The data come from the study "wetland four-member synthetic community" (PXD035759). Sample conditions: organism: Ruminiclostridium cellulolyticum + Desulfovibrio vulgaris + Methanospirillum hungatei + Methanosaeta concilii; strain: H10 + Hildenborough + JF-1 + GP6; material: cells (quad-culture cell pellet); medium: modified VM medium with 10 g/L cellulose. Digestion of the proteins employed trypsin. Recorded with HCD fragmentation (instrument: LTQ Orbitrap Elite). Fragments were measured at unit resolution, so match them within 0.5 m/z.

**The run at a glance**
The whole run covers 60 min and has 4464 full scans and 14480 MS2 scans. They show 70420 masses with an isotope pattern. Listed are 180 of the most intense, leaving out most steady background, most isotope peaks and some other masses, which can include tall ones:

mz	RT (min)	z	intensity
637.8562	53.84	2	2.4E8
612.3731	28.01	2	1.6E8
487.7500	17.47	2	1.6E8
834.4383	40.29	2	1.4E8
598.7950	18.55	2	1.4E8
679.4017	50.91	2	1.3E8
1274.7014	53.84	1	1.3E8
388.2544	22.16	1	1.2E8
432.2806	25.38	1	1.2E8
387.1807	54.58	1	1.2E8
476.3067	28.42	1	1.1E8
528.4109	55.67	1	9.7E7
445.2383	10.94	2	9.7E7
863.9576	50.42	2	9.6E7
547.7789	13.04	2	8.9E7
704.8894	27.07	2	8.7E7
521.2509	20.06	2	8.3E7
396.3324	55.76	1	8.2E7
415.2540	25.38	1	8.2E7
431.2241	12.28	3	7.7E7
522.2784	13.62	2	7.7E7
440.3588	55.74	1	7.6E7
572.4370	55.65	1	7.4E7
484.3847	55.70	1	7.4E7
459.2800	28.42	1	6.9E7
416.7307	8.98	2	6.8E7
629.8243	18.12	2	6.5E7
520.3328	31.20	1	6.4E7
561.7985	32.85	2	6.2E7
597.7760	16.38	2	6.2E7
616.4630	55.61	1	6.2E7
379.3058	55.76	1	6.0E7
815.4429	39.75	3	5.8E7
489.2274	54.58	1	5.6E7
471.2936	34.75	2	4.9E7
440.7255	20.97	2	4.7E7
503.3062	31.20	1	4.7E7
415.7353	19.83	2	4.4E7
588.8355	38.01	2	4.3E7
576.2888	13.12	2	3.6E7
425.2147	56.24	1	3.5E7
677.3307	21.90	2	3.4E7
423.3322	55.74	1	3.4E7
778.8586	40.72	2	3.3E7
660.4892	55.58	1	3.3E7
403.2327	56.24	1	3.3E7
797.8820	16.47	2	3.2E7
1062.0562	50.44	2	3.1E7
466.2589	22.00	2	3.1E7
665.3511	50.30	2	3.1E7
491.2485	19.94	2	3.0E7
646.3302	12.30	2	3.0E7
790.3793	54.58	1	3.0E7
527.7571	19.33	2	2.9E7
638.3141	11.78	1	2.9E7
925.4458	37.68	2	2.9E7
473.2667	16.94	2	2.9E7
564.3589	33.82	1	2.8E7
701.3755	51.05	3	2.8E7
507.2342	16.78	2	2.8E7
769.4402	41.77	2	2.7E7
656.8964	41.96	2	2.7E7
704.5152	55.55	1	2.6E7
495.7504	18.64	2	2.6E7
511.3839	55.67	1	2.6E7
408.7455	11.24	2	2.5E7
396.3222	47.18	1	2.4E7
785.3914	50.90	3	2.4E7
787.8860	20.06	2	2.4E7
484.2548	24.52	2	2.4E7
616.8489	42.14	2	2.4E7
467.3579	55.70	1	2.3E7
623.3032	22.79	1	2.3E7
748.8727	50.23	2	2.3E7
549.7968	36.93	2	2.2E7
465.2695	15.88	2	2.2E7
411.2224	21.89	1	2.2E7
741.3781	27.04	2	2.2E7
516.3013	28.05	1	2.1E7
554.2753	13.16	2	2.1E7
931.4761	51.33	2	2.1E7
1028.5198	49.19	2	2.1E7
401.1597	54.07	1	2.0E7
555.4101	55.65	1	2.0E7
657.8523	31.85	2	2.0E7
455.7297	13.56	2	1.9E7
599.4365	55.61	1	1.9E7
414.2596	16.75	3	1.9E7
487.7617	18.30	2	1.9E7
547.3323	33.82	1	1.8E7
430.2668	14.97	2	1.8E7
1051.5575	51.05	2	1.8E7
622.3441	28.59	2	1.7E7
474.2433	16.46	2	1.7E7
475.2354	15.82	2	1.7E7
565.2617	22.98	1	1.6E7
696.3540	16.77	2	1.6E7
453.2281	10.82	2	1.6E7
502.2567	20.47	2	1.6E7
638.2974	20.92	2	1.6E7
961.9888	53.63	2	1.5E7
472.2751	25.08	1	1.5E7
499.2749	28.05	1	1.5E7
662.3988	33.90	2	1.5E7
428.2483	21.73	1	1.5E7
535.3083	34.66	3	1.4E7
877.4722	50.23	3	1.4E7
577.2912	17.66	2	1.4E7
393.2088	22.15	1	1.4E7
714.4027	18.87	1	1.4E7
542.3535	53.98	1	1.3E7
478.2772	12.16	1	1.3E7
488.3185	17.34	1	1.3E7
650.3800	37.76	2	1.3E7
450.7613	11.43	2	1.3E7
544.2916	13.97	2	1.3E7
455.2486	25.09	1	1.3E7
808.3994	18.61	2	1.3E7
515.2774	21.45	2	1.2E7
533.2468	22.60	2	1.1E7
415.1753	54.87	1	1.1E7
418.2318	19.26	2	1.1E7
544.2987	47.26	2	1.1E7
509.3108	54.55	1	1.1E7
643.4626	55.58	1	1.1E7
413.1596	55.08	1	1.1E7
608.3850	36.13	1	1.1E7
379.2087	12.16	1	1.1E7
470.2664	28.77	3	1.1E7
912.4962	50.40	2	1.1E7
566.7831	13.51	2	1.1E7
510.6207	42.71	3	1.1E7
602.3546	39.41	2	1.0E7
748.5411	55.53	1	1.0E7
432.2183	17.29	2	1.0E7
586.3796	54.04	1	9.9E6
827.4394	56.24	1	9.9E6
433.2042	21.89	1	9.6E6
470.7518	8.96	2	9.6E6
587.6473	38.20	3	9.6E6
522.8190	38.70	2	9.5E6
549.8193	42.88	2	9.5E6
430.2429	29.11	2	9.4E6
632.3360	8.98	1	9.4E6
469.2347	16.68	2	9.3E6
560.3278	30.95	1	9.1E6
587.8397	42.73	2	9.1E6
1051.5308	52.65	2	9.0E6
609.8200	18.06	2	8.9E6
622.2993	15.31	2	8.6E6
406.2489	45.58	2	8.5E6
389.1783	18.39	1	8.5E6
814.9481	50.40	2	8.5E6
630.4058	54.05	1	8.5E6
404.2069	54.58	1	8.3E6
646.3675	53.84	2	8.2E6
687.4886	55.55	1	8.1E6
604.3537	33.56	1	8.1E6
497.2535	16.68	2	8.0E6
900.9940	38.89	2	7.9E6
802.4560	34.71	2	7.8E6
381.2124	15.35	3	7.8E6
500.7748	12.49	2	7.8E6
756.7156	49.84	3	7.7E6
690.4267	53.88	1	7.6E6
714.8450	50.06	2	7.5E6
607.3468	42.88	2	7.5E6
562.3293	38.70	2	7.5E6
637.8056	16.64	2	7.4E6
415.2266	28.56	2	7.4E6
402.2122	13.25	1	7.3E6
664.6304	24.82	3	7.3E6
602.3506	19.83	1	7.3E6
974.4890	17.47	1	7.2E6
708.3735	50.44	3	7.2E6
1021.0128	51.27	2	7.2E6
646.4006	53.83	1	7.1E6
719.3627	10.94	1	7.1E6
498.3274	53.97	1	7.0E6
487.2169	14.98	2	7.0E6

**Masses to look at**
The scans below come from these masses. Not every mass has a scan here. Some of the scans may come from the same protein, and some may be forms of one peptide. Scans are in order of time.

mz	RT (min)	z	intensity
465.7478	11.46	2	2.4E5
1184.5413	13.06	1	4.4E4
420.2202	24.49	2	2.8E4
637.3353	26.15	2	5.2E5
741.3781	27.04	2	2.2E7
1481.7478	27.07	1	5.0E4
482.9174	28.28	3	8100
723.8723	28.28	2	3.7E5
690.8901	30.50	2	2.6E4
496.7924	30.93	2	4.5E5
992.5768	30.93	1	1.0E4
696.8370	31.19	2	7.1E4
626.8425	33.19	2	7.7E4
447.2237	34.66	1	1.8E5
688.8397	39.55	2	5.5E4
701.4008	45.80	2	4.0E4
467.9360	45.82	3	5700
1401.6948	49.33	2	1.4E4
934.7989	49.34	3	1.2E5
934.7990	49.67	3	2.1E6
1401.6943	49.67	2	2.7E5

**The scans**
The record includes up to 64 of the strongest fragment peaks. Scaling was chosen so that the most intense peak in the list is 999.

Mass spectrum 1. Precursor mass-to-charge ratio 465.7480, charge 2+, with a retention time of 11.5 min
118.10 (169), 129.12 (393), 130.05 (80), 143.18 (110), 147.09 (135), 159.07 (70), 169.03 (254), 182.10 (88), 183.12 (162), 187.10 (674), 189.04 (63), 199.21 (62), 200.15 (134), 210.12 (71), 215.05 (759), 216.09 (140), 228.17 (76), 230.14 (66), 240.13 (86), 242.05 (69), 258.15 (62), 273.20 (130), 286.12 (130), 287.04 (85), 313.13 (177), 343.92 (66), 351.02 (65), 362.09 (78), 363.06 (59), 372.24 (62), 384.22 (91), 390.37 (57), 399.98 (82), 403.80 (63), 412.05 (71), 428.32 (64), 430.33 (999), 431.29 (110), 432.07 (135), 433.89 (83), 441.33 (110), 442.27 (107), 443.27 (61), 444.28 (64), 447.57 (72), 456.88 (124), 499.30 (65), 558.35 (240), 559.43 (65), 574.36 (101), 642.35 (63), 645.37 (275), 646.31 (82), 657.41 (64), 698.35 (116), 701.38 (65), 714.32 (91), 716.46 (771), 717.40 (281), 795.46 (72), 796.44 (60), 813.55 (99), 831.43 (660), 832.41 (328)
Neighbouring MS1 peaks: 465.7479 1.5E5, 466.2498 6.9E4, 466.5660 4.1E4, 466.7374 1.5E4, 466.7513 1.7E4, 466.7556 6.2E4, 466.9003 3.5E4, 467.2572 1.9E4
Assignments: y1 at 118.10, y2 at 189.04, y5 at 430.33, y6 at 558.35, y7 at 645.37, y8 at 716.46, y9 at 831.43, b2 at 215.05, b3 at 286.12, y8-H2O at 698.35, b9-H2O at 795.46, a2 at 187.10, prec-H2O++ at 456.88, y5 iso1 at 431.29, y6 iso1 at 559.43, y7 iso1 at 646.31, y8 iso1 at 717.40, y9 iso1 at 832.41
Possible peptides:
- VDASKPGSAV	0.99
Source protein: Endoglucanase G (celCCG, P37700)

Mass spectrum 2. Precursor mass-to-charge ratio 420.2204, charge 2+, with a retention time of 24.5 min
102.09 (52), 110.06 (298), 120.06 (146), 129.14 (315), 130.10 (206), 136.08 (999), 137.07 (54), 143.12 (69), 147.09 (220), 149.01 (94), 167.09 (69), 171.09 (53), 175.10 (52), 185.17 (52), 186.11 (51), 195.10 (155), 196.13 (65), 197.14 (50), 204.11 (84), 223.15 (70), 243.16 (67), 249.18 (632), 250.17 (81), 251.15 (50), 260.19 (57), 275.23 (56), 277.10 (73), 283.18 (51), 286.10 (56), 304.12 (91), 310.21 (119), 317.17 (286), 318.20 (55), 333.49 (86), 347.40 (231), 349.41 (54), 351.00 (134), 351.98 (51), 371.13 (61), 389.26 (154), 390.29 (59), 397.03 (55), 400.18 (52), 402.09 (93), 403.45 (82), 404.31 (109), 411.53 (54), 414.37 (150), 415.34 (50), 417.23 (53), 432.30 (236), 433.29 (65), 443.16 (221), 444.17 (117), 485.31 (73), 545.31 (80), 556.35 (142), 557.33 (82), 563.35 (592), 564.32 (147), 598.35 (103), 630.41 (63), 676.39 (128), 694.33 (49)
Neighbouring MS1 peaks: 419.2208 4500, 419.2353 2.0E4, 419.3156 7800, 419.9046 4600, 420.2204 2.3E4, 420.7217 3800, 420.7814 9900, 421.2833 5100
Assignments: y1 at 147.09, y2 at 260.19, y3 at 317.17, y4 at 432.30, y5 at 563.35, y6 at 676.39, b2 at 277.10, y1-H2O at 129.14, y2-NH3 at 243.16, y5-H2O at 545.31, a2 at 249.18, y4 iso1 at 433.29, y5 iso1 at 564.32
Possible peptides:
- YIMDGIK	0.98
Source protein: Endoglucanase G (celCCG, P37700)

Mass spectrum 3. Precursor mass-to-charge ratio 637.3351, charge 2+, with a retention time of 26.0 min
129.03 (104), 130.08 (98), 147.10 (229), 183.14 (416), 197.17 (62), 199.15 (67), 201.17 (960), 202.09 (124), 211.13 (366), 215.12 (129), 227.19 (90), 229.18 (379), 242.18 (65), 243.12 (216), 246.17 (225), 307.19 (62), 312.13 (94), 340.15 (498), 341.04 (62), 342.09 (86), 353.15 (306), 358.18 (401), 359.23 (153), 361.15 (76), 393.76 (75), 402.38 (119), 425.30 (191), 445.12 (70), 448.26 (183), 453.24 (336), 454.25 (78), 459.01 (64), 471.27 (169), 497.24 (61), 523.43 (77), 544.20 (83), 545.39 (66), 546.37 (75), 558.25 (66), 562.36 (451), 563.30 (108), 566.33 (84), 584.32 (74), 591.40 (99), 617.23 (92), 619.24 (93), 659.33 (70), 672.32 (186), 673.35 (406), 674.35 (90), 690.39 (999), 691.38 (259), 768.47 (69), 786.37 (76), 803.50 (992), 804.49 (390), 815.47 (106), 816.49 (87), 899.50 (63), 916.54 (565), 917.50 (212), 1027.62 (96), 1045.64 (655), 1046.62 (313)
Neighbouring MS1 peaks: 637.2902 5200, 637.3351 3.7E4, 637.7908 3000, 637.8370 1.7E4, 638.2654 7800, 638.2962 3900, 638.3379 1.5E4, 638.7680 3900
Assignments: y1 at 147.10, y2 at 246.17, y3 at 361.15, y4 at 448.26, y5 at 562.36, y6 at 690.39, y7 at 803.50, y7++ at 402.38, y8 at 916.54, y8++ at 459.01, y9 at 1045.64, y9++ at 523.43, b2 at 229.18, b3 at 358.18, b4 at 471.27, b5 at 584.32, y1-H2O at 129.03, y5-H2O at 544.20, y6-H2O at 672.32, y6-NH3 at 673.35, y7-NH3 at 786.37, y8-NH3 at 899.50, y9-H2O at 1027.62, b2-H2O at 211.13, b3-H2O at 340.15, b4-H2O at 453.24, b5-H2O at 566.33, a2 at 201.17, y5 iso1 at 563.30, y6-NH3 iso1 at 674.35, y6 iso1 at 691.38, y7 iso1 at 804.49, y8 iso1 at 917.50, y9 iso1 at 1046.62
Possible peptides:
- EVELLQNSDVK	0.99
Source protein: Biotin and thiamin synthesis associated (Ccel_3104, B8I070)

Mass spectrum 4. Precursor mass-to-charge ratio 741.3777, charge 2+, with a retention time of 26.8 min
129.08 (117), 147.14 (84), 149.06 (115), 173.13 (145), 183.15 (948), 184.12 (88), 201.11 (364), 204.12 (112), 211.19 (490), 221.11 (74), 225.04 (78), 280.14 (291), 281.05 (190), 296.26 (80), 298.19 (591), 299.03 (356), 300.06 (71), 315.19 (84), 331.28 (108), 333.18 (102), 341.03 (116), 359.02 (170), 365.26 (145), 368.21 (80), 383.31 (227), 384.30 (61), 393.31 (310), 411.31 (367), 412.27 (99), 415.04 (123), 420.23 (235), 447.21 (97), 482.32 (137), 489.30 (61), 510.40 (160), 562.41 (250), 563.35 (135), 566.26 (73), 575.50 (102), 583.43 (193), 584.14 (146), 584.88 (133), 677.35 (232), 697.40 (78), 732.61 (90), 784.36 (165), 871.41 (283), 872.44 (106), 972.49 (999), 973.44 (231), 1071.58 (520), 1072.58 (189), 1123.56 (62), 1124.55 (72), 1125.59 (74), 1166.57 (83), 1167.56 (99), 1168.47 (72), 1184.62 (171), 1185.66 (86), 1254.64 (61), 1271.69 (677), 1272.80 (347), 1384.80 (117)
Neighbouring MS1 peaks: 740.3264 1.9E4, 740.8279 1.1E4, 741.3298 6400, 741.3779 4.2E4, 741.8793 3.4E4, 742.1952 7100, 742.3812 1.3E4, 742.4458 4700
Assignments: y1 at 147.14, y2 at 204.12, y3 at 333.18, y4 at 420.23, y6 at 697.40, y7 at 784.36, y8 at 871.41, y9 at 972.49, y10 at 1071.58, y11 at 1184.62, y12 at 1271.69, y13 at 1384.80, b2 at 211.19, b3 at 298.19, b4 at 411.31, b5 at 510.40, y1-H2O at 129.08, y3-H2O at 315.19, y5-NH3 at 566.26, y11-H2O at 1166.57, y11-NH3 at 1167.56, y12-NH3 at 1254.64, b3-H2O at 280.14, b4-H2O at 393.31, a2 at 183.15, a4 at 383.31, a5 at 482.32, a6 or y5 at 583.43, prec-H2O++ at 732.61, b4 iso1 at 412.27, y8 iso1 at 872.44, y9 iso1 at 973.44, y10 iso1 at 1072.58, y11-NH3 iso1 at 1168.47, y11 iso1 at 1185.66, y12 iso1 at 1272.80
Possible peptides:
- PLSLVTSSNYSEGK	0.99
Source protein: Endoglucanase G (celCCG, P37700)

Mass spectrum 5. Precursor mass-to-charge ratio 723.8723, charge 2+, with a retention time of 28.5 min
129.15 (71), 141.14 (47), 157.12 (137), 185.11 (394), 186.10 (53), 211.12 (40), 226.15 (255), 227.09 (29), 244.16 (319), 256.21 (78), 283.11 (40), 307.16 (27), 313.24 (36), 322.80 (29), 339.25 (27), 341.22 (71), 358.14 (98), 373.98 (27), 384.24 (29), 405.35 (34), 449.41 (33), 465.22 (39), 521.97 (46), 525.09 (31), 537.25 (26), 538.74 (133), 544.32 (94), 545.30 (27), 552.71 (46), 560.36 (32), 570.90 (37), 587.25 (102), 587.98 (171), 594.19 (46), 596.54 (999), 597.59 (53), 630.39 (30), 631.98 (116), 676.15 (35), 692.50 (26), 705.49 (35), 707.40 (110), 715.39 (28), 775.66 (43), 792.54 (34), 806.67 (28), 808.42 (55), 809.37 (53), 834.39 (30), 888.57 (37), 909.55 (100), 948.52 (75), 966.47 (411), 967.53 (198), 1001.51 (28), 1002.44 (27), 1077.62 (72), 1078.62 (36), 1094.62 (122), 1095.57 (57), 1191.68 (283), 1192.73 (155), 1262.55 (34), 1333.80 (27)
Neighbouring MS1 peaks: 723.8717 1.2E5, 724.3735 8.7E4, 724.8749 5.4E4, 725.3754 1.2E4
Assignments: y2 at 244.16, y3 at 358.14, y4 at 544.32, y5 at 707.40, y6 at 808.42, y7 at 909.55, y8 at 966.47, y9 at 1094.62, y10 at 1191.68, y10++ at 596.54, y11 at 1262.55, y11++ at 631.98, y12 at 1333.80, b2 at 185.11, b3 at 256.21, y1-H2O at 129.15, y2-H2O at 226.15, y3-NH3 at 341.22, y8-H2O at 948.52, y9-NH3 at 1077.62, y9-H2O++ at 538.74, y10-H2O++ at 587.25, a2 at 157.12, y4 iso1 at 545.30, y8 iso1 at 967.53, y9-NH3 iso1 at 1078.62, y9 iso1 at 1095.57, y10 iso1 at 1192.73
Possible peptides:
- IAAPQGTTYWNPK	0.99
Source protein: Endoglucanase G (celCCG, P37700)

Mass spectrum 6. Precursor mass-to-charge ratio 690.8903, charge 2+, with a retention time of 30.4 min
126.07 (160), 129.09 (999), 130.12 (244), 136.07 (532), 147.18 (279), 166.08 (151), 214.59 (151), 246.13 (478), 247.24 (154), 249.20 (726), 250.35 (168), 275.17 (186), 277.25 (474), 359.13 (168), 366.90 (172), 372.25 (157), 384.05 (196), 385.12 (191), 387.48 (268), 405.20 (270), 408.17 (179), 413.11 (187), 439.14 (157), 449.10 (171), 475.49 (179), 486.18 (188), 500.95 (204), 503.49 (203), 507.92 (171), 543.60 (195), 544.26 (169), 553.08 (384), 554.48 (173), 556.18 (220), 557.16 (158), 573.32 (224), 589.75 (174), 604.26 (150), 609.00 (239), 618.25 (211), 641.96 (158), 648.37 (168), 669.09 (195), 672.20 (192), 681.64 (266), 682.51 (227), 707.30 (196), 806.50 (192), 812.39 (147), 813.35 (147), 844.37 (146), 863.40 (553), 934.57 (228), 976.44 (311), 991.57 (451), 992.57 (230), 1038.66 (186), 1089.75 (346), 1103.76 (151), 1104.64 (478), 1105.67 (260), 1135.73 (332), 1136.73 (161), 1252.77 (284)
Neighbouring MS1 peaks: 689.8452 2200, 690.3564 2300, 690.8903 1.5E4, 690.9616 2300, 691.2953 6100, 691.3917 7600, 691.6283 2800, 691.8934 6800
Assignments: y1 at 147.18, y2 at 246.13, y6 at 648.37, y8 at 806.50, y9 at 863.40, y10 at 976.44, y11 at 1089.75, y12 at 1252.77, b3 at 405.20, b11 at 1135.73, y1-H2O at 129.09, y5-NH3 at 544.26, b2-NH3 at 275.17, imm. Y at 136.07, b11 iso1 at 1136.73
Possible peptides:
- KYLLGGTSSIDVK	0.99
Source protein: Endoglucanase G (celCCG, P37700)

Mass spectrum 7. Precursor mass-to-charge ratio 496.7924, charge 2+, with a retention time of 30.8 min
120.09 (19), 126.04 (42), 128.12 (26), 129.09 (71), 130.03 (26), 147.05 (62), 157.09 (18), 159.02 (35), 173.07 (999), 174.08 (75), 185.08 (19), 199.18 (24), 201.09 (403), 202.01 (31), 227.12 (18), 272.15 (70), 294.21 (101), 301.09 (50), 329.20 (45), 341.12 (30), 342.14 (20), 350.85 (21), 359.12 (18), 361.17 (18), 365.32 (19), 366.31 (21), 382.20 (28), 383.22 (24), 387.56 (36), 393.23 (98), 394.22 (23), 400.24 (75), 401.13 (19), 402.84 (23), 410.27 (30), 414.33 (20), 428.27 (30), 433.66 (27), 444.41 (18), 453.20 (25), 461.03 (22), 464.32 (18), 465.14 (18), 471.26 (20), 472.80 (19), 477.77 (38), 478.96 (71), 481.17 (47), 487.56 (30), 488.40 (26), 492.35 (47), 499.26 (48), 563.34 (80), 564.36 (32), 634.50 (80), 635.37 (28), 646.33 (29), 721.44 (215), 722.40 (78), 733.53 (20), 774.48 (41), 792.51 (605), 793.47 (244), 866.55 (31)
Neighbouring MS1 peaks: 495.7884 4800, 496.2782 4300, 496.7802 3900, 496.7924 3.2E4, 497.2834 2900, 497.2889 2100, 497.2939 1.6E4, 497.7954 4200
Assignments: y1 at 147.05, y2 at 294.21, y3 at 393.23, y4 at 492.35, y5 at 563.34, y6 at 634.50, y7 at 721.44, y8 at 792.51, b2 at 201.09, b3 at 272.15, y1-H2O at 129.09, y8-H2O at 774.48, b4-H2O at 341.12, a2 at 173.07, imm. F at 120.09, y3 iso1 at 394.22, y5 iso1 at 564.36, y6 iso1 at 635.37, y7 iso1 at 722.40, y8 iso1 at 793.47
Possible peptides:
- SLASAAVVFK	0.99
Source protein: Endoglucanase G (celCCG, P37700)

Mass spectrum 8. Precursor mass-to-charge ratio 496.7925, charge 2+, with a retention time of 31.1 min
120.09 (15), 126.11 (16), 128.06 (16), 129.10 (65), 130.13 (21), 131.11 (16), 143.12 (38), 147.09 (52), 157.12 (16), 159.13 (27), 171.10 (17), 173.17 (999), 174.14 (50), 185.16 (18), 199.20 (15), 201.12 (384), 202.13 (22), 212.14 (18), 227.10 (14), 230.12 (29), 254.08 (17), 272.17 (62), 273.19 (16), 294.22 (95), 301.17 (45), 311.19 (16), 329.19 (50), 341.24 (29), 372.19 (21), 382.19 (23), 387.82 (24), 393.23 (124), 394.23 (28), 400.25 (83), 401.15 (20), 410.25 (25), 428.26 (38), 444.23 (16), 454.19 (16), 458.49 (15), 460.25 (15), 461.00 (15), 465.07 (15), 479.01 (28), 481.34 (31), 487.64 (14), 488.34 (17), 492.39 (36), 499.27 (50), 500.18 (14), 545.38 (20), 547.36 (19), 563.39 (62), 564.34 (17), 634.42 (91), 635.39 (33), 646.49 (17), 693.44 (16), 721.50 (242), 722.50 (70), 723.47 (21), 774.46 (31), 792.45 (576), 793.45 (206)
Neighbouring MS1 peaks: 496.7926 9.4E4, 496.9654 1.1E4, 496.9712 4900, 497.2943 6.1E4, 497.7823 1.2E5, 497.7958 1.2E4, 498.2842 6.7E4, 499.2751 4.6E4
The same precursor as scan 7 and at about the same time. The peaks in common include scan 7's y1, y2, y3, y4, y5, y6, y7 and y8.
Assignments: y1 at 147.09, y2 at 294.22, y3 at 393.23, y4 at 492.39, y5 at 563.39, y6 at 634.42, y7 at 721.50, y8 at 792.45, b2 at 201.12, b3 at 272.17, y1-H2O at 129.10, y8-H2O at 774.46, b4-H2O at 341.24, a2 at 173.17, y3 iso1 at 394.23, y5 iso1 at 564.34, y6 iso1 at 635.39, y7 iso1 at 722.50, y8 iso1 at 793.45
Possible peptides:
- SLASAAVVFK	0.99
Source protein: Endoglucanase G (celCCG, P37700)

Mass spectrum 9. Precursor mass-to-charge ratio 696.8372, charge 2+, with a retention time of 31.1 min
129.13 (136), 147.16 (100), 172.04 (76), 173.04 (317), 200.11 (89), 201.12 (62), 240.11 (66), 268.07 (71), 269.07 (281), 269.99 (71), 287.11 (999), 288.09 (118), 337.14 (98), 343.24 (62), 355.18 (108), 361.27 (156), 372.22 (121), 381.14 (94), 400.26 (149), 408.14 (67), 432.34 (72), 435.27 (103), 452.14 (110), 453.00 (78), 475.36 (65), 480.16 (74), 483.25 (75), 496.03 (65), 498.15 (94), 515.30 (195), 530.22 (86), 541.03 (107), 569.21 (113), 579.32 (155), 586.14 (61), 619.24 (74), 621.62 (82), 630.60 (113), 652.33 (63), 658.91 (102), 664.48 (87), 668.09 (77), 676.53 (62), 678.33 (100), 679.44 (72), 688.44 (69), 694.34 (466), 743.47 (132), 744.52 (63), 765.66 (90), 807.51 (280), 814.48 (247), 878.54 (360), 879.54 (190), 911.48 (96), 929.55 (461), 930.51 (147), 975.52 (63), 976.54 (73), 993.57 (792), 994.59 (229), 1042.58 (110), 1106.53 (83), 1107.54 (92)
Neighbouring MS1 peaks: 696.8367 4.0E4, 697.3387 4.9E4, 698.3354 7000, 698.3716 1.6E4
Assignments: y1 at 147.16, y3 at 361.27, y4 at 432.34, y5 at 579.32, y6 at 694.34, y7 at 807.51, y8 at 878.54, y9 at 993.57, y10 at 1106.53, b2 at 173.04, b3 at 287.11, b4 at 400.26, b5 at 515.30, b8 at 814.48, y1-H2O at 129.13, y3-H2O at 343.24, y6-H2O at 676.53, y9-H2O at 975.52, y9-NH3 at 976.54, b3-H2O at 269.07, b6-NH3 at 569.21, a4 at 372.22, y8 iso1 at 879.54, y9 iso1 at 994.59
Possible peptides:
- DGNIDAIDM[+15.9949]ATLK	0.99
Source protein: Endoglucanase G (celCCG, P37700)

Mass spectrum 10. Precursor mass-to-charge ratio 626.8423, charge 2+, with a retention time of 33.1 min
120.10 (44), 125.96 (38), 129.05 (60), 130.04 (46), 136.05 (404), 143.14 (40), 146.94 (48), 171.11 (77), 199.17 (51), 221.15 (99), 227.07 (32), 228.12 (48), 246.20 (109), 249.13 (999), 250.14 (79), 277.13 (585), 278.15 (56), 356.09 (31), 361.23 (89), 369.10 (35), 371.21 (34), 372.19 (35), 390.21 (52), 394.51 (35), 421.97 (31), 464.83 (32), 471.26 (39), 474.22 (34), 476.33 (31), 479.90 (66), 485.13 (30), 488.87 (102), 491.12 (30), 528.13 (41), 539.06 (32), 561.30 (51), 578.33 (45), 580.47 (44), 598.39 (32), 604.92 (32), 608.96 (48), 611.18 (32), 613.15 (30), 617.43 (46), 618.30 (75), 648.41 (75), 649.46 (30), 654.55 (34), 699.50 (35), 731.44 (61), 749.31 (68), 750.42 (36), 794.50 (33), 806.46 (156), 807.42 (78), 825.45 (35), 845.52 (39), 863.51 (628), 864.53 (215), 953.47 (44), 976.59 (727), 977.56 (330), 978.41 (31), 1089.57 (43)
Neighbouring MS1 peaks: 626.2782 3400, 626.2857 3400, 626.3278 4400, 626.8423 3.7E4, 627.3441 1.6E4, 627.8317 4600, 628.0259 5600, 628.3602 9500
Relative to scan 6, this peptide measures about 128.10 Da lighter. Recurring here: that scan's y2, y6, y8, y9 and y10. Moved by the same mass: scan 6's b3 to 277.13 (b2 here).
Assignments: y2 at 246.20, y3 at 361.23, y4 at 474.22, y5 at 561.30, y6 at 648.41, y8 at 806.46, y9 at 863.51, y10 at 976.59, y10++ at 488.87, b2 at 277.13, b3 at 390.21, y7-H2O at 731.44, y9-H2O at 845.52, b3-H2O at 372.19, a2 at 249.13, a5 at 476.33, y6 iso1 at 649.46, y8 iso1 at 807.42, y9 iso1 at 864.53, y10 iso1 at 977.56
Possible peptides:
- YLLGGTSSIDVK	0.99
Source protein: Endoglucanase G (celCCG, P37700)

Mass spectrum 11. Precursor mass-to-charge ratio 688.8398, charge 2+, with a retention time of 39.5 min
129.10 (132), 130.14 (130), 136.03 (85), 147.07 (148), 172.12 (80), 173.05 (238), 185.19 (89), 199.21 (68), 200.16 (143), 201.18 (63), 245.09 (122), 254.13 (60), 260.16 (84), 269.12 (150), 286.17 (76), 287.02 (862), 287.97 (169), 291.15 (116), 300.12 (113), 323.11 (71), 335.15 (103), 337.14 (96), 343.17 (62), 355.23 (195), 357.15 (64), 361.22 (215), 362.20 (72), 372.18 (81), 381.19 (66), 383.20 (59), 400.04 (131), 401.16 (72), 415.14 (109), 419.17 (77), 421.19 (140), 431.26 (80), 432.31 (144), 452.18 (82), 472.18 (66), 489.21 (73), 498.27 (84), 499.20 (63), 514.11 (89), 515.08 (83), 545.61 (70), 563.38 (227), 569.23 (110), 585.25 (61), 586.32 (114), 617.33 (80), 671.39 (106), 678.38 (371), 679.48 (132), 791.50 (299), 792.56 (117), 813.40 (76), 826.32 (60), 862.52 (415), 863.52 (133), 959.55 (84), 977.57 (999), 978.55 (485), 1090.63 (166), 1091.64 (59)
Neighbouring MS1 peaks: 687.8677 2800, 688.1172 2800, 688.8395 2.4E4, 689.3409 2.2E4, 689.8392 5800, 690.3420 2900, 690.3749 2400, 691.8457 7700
Compared with scan 9, the neutral mass is about 15.99 Da lighter. The peaks in common include that scan's b2, b3, y1, y3 and y4. Shifted by that mass: that scan's y5 to 563.38, y6 to 678.38, y7 to 791.50, y8 to 862.52, y9 to 977.57.
Assignments: y1 at 147.07, y2 at 260.16, y3 at 361.22, y4 at 432.31, y5 at 563.38, y6 at 678.38, y7 at 791.50, y8 at 862.52, y9 at 977.57, y9++ at 489.21, y10 at 1090.63, b2 at 173.05, b3 at 287.02, b6 at 586.32, y1-H2O at 129.10, y3-H2O at 343.17, y9-H2O at 959.55, b3-H2O at 269.12, b4-NH3 at 383.20, b5-NH3 at 498.27, b6-NH3 at 569.23, a4 at 372.18, a7 at 671.39, y3 iso1 at 362.20, y6 iso1 at 679.48, y7 iso1 at 792.56, y8 iso1 at 863.52, y9 iso1 at 978.55, y10 iso1 at 1091.64
Possible peptides:
- DGNIDAIDMATLK	0.99
Source protein: Endoglucanase G (celCCG, P37700)

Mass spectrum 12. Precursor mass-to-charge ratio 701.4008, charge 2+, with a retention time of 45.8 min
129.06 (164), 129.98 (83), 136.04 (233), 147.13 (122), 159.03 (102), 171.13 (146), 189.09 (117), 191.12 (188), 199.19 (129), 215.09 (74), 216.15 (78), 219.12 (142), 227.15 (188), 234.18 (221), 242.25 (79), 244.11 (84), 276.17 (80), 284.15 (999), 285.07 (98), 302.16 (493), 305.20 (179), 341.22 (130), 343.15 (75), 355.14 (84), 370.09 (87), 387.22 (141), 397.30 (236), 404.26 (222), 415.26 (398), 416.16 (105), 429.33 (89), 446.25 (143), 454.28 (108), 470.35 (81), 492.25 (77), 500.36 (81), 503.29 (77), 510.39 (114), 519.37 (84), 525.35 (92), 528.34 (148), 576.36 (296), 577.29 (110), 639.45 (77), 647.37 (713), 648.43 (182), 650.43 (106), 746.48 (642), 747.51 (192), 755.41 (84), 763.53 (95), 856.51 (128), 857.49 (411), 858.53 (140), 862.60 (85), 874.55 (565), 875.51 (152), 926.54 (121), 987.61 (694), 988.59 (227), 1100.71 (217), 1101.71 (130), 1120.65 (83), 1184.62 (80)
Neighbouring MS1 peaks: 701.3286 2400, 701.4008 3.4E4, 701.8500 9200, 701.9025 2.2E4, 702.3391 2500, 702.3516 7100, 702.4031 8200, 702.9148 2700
Assignments: y1 at 147.13, y2 at 234.18, y3 at 305.20, y4 at 404.26, y5 at 519.37, y6 at 576.36, y7 at 647.37, y8 at 746.48, y9 at 874.55, y10 at 987.61, y11 at 1100.71, b2 at 189.09, b3 at 302.16, b4 at 415.26, b5 at 528.34, b7 at 755.41, y1-H2O at 129.06, y2-H2O at 216.15, y9-H2O at 856.51, y9-NH3 at 857.49, b2-H2O at 171.13, b3-H2O at 284.15, b4-H2O at 397.30, b5-H2O at 510.39, b6-NH3 at 639.45, a5 at 500.36, y4-NH3 or a4 at 387.22, b4 iso1 at 416.16, y6 iso1 at 577.29, y7 iso1 at 648.43, y8 iso1 at 747.51, y9-NH3 iso1 at 858.53, y9 iso1 at 875.51, y10 iso1 at 988.59, y11 iso1 at 1101.71
Possible peptides:
- STLLLQVAGDVASK	0.99
Source protein: DNA repair protein RadA (Ccel_0336, B8I5Q5)

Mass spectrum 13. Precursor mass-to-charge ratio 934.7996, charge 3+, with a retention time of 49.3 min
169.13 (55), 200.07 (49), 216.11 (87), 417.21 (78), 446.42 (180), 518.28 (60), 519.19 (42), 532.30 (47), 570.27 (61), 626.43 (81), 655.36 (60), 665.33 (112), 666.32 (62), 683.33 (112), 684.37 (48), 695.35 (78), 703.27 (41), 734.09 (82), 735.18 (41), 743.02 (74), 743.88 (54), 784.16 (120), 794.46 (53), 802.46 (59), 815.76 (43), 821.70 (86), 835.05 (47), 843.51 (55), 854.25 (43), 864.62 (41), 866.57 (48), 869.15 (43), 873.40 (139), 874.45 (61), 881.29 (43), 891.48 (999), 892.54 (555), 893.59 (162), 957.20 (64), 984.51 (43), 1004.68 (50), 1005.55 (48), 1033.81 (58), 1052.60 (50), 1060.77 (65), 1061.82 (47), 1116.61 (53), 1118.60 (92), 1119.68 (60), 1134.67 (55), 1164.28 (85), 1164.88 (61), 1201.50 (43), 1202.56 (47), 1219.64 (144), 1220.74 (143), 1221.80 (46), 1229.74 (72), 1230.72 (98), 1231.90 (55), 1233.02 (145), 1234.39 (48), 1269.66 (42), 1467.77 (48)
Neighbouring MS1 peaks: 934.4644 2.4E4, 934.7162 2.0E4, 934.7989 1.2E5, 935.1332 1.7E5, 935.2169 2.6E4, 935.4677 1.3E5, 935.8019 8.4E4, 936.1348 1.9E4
Assignments: y4 at 417.21, y5 at 532.30, y6 at 695.35, y7 at 794.46, y8 at 891.48, y8++ at 446.42, y9 at 1004.68, y10 at 1118.60, y11 at 1219.64, y20++ at 1060.77, b5 at 570.27, b6 at 683.33, b8 at 881.29, b12 at 1269.66, b14++ at 743.02, y8-H2O at 873.40, b6-H2O at 665.33, b14-H2O++ at 734.09, a6 at 655.36, b6-H2O iso1 at 666.32, b6 iso1 at 684.37, y8 iso1 at 892.54, y10 iso1 at 1119.68
Possible peptides:
- FSYDGLPTTSTVNTVTNIPVYDNGVK	0.90
Source protein: Endoglucanase G (celCCG, P37700)

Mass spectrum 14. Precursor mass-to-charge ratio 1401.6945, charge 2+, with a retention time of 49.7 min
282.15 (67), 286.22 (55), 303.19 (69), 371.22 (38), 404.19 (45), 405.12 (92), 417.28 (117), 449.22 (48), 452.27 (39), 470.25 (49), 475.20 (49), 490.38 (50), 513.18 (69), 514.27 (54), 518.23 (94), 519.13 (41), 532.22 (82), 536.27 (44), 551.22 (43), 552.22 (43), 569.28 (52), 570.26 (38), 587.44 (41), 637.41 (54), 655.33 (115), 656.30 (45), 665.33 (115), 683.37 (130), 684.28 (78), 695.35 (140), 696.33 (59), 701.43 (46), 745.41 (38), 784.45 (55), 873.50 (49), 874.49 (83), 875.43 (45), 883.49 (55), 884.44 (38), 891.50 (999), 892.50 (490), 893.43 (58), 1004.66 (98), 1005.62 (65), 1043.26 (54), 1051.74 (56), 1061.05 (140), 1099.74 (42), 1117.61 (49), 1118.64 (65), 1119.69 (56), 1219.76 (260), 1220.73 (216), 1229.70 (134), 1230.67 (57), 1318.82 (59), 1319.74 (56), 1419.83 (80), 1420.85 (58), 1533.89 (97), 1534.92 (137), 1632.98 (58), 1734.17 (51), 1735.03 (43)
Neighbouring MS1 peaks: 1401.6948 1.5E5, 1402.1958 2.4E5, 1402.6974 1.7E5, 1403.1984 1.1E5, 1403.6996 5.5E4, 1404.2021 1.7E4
The same neutral mass as scan 13, at another charge and at about the same time. Recurring here: that scan's b6, y4, y5, y6, y8, y9, y10 and y11.
Assignments: y3 at 303.19, y4 at 417.28, y5 at 532.22, y6 at 695.35, y8 at 891.50, y9 at 1004.66, y10 at 1118.64, y11 at 1219.76, y12 at 1318.82, y13 at 1419.83, y14 at 1533.89, y15 at 1632.98, b4 at 513.18, b5 at 570.26, b6 at 683.37, y3-NH3 at 286.22, y8-H2O at 873.50, y8-NH3 at 874.49, y13-H2O++ at 701.43, b6-H2O at 665.33, a6 at 655.33, y6 iso1 at 696.33, y8-NH3 iso1 at 875.43, y8 iso1 at 892.50, y9 iso1 at 1005.62, y10 iso1 at 1119.69, y11 iso1 at 1220.73, y12 iso1 at 1319.74, y13 iso1 at 1420.85
Possible peptides:
- FSYDGLPTTSTVNTVTNIPVYDNGVK	0.99
Source protein: Endoglucanase G (celCCG, P37700)

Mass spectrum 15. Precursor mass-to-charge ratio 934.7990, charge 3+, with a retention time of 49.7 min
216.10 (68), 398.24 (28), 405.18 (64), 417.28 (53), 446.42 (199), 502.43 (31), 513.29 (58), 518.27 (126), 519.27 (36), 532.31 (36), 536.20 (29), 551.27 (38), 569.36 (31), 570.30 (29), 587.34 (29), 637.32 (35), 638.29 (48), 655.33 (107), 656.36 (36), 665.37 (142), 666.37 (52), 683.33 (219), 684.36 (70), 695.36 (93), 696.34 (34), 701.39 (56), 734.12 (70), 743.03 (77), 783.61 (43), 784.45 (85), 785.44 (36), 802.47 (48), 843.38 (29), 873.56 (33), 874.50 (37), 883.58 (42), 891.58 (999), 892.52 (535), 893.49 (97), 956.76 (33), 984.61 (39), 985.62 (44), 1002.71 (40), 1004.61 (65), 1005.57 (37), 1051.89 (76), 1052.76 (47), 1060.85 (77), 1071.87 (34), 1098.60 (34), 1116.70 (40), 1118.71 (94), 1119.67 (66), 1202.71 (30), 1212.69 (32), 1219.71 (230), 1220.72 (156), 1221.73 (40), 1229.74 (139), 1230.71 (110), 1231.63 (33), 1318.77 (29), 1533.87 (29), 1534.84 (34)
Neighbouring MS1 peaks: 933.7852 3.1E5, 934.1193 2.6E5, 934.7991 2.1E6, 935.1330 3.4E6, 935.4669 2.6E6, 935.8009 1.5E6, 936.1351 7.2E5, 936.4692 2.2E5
The same neutral mass as scan 14, in a different charge state and at about the same time. The peaks in common include scan 14's y5, y6, y8, y9, y10, y11, y12 and y14.
Assignments: y4 at 417.28, y5 at 532.31, y6 at 695.36, y8 at 891.58, y8++ at 446.42, y9 at 1004.61, y10 at 1118.71, y11 at 1219.71, y12 at 1318.77, y14 at 1533.87, y20++ at 1060.85, b3 at 398.24, b4 at 513.29, b6 at 683.33, b14++ at 743.03, b18++ at 956.76, y8-H2O at 873.56, y8-NH3 at 874.50, y11-NH3 at 1202.71, b6-H2O at 665.37, a6 at 655.33, b6-H2O iso1 at 666.37, b6 iso1 at 684.36, y6 iso1 at 696.34, y8 iso1 at 892.52, y9 iso1 at 1005.57, y10 iso1 at 1119.67, y11 iso1 at 1220.72, y14 iso1 at 1534.84
Possible peptides:
- FSYDGLPTTSTVNTVTNIPVYDNGVK	0.99
Source protein: Endoglucanase G (celCCG, P37700)

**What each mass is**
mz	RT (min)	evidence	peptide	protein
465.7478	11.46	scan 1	VDASKPGSAV	celCCG
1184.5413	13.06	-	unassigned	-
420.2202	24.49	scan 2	YIMDGIK	celCCG
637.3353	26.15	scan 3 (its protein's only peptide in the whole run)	EVELLQNSDVK	Biotin and thiamin synthesis associated (B8I070) (rests on one peptide)
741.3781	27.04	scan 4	PLSLVTSSNYSEGK	celCCG
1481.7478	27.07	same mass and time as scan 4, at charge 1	PLSLVTSSNYSEGK	celCCG
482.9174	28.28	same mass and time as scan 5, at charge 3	IAAPQGTTYWNPK	celCCG
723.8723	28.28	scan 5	IAAPQGTTYWNPK	celCCG
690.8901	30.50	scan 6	KYLLGGTSSIDVK	celCCG
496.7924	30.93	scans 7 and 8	SLASAAVVFK	celCCG
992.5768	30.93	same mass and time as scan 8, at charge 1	SLASAAVVFK	celCCG
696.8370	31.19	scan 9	DGNIDAIDM[+15.9949]ATLK	celCCG
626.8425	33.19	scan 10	YLLGGTSSIDVK	celCCG
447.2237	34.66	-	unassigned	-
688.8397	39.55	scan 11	DGNIDAIDMATLK	celCCG
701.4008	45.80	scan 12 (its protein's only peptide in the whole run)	STLLLQVAGDVASK	DNA repair protein RadA (B8I5Q5) (rests on one peptide)
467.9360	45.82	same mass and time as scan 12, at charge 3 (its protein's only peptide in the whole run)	STLLLQVAGDVASK	DNA repair protein RadA (B8I5Q5) (rests on one peptide)
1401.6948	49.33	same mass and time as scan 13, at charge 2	FSYDGLPTTSTVNTVTNIPVYDNGVK	celCCG
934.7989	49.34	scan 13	FSYDGLPTTSTVNTVTNIPVYDNGVK	celCCG
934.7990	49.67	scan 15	FSYDGLPTTSTVNTVTNIPVYDNGVK	celCCG
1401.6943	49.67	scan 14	FSYDGLPTTSTVNTVTNIPVYDNGVK	celCCG

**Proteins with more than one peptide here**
- Scans 1, 2, 4, 5, 6, 7, 8, 9, 10, 11, 13, 14 and 15: 9 peptides of Endoglucanase G (celCCG, P37700). These scans cover residues 127-133, 178-187, 194-203, 546-559, 603-615, 618-643, 681-693 and 700-712 of its 725 residues.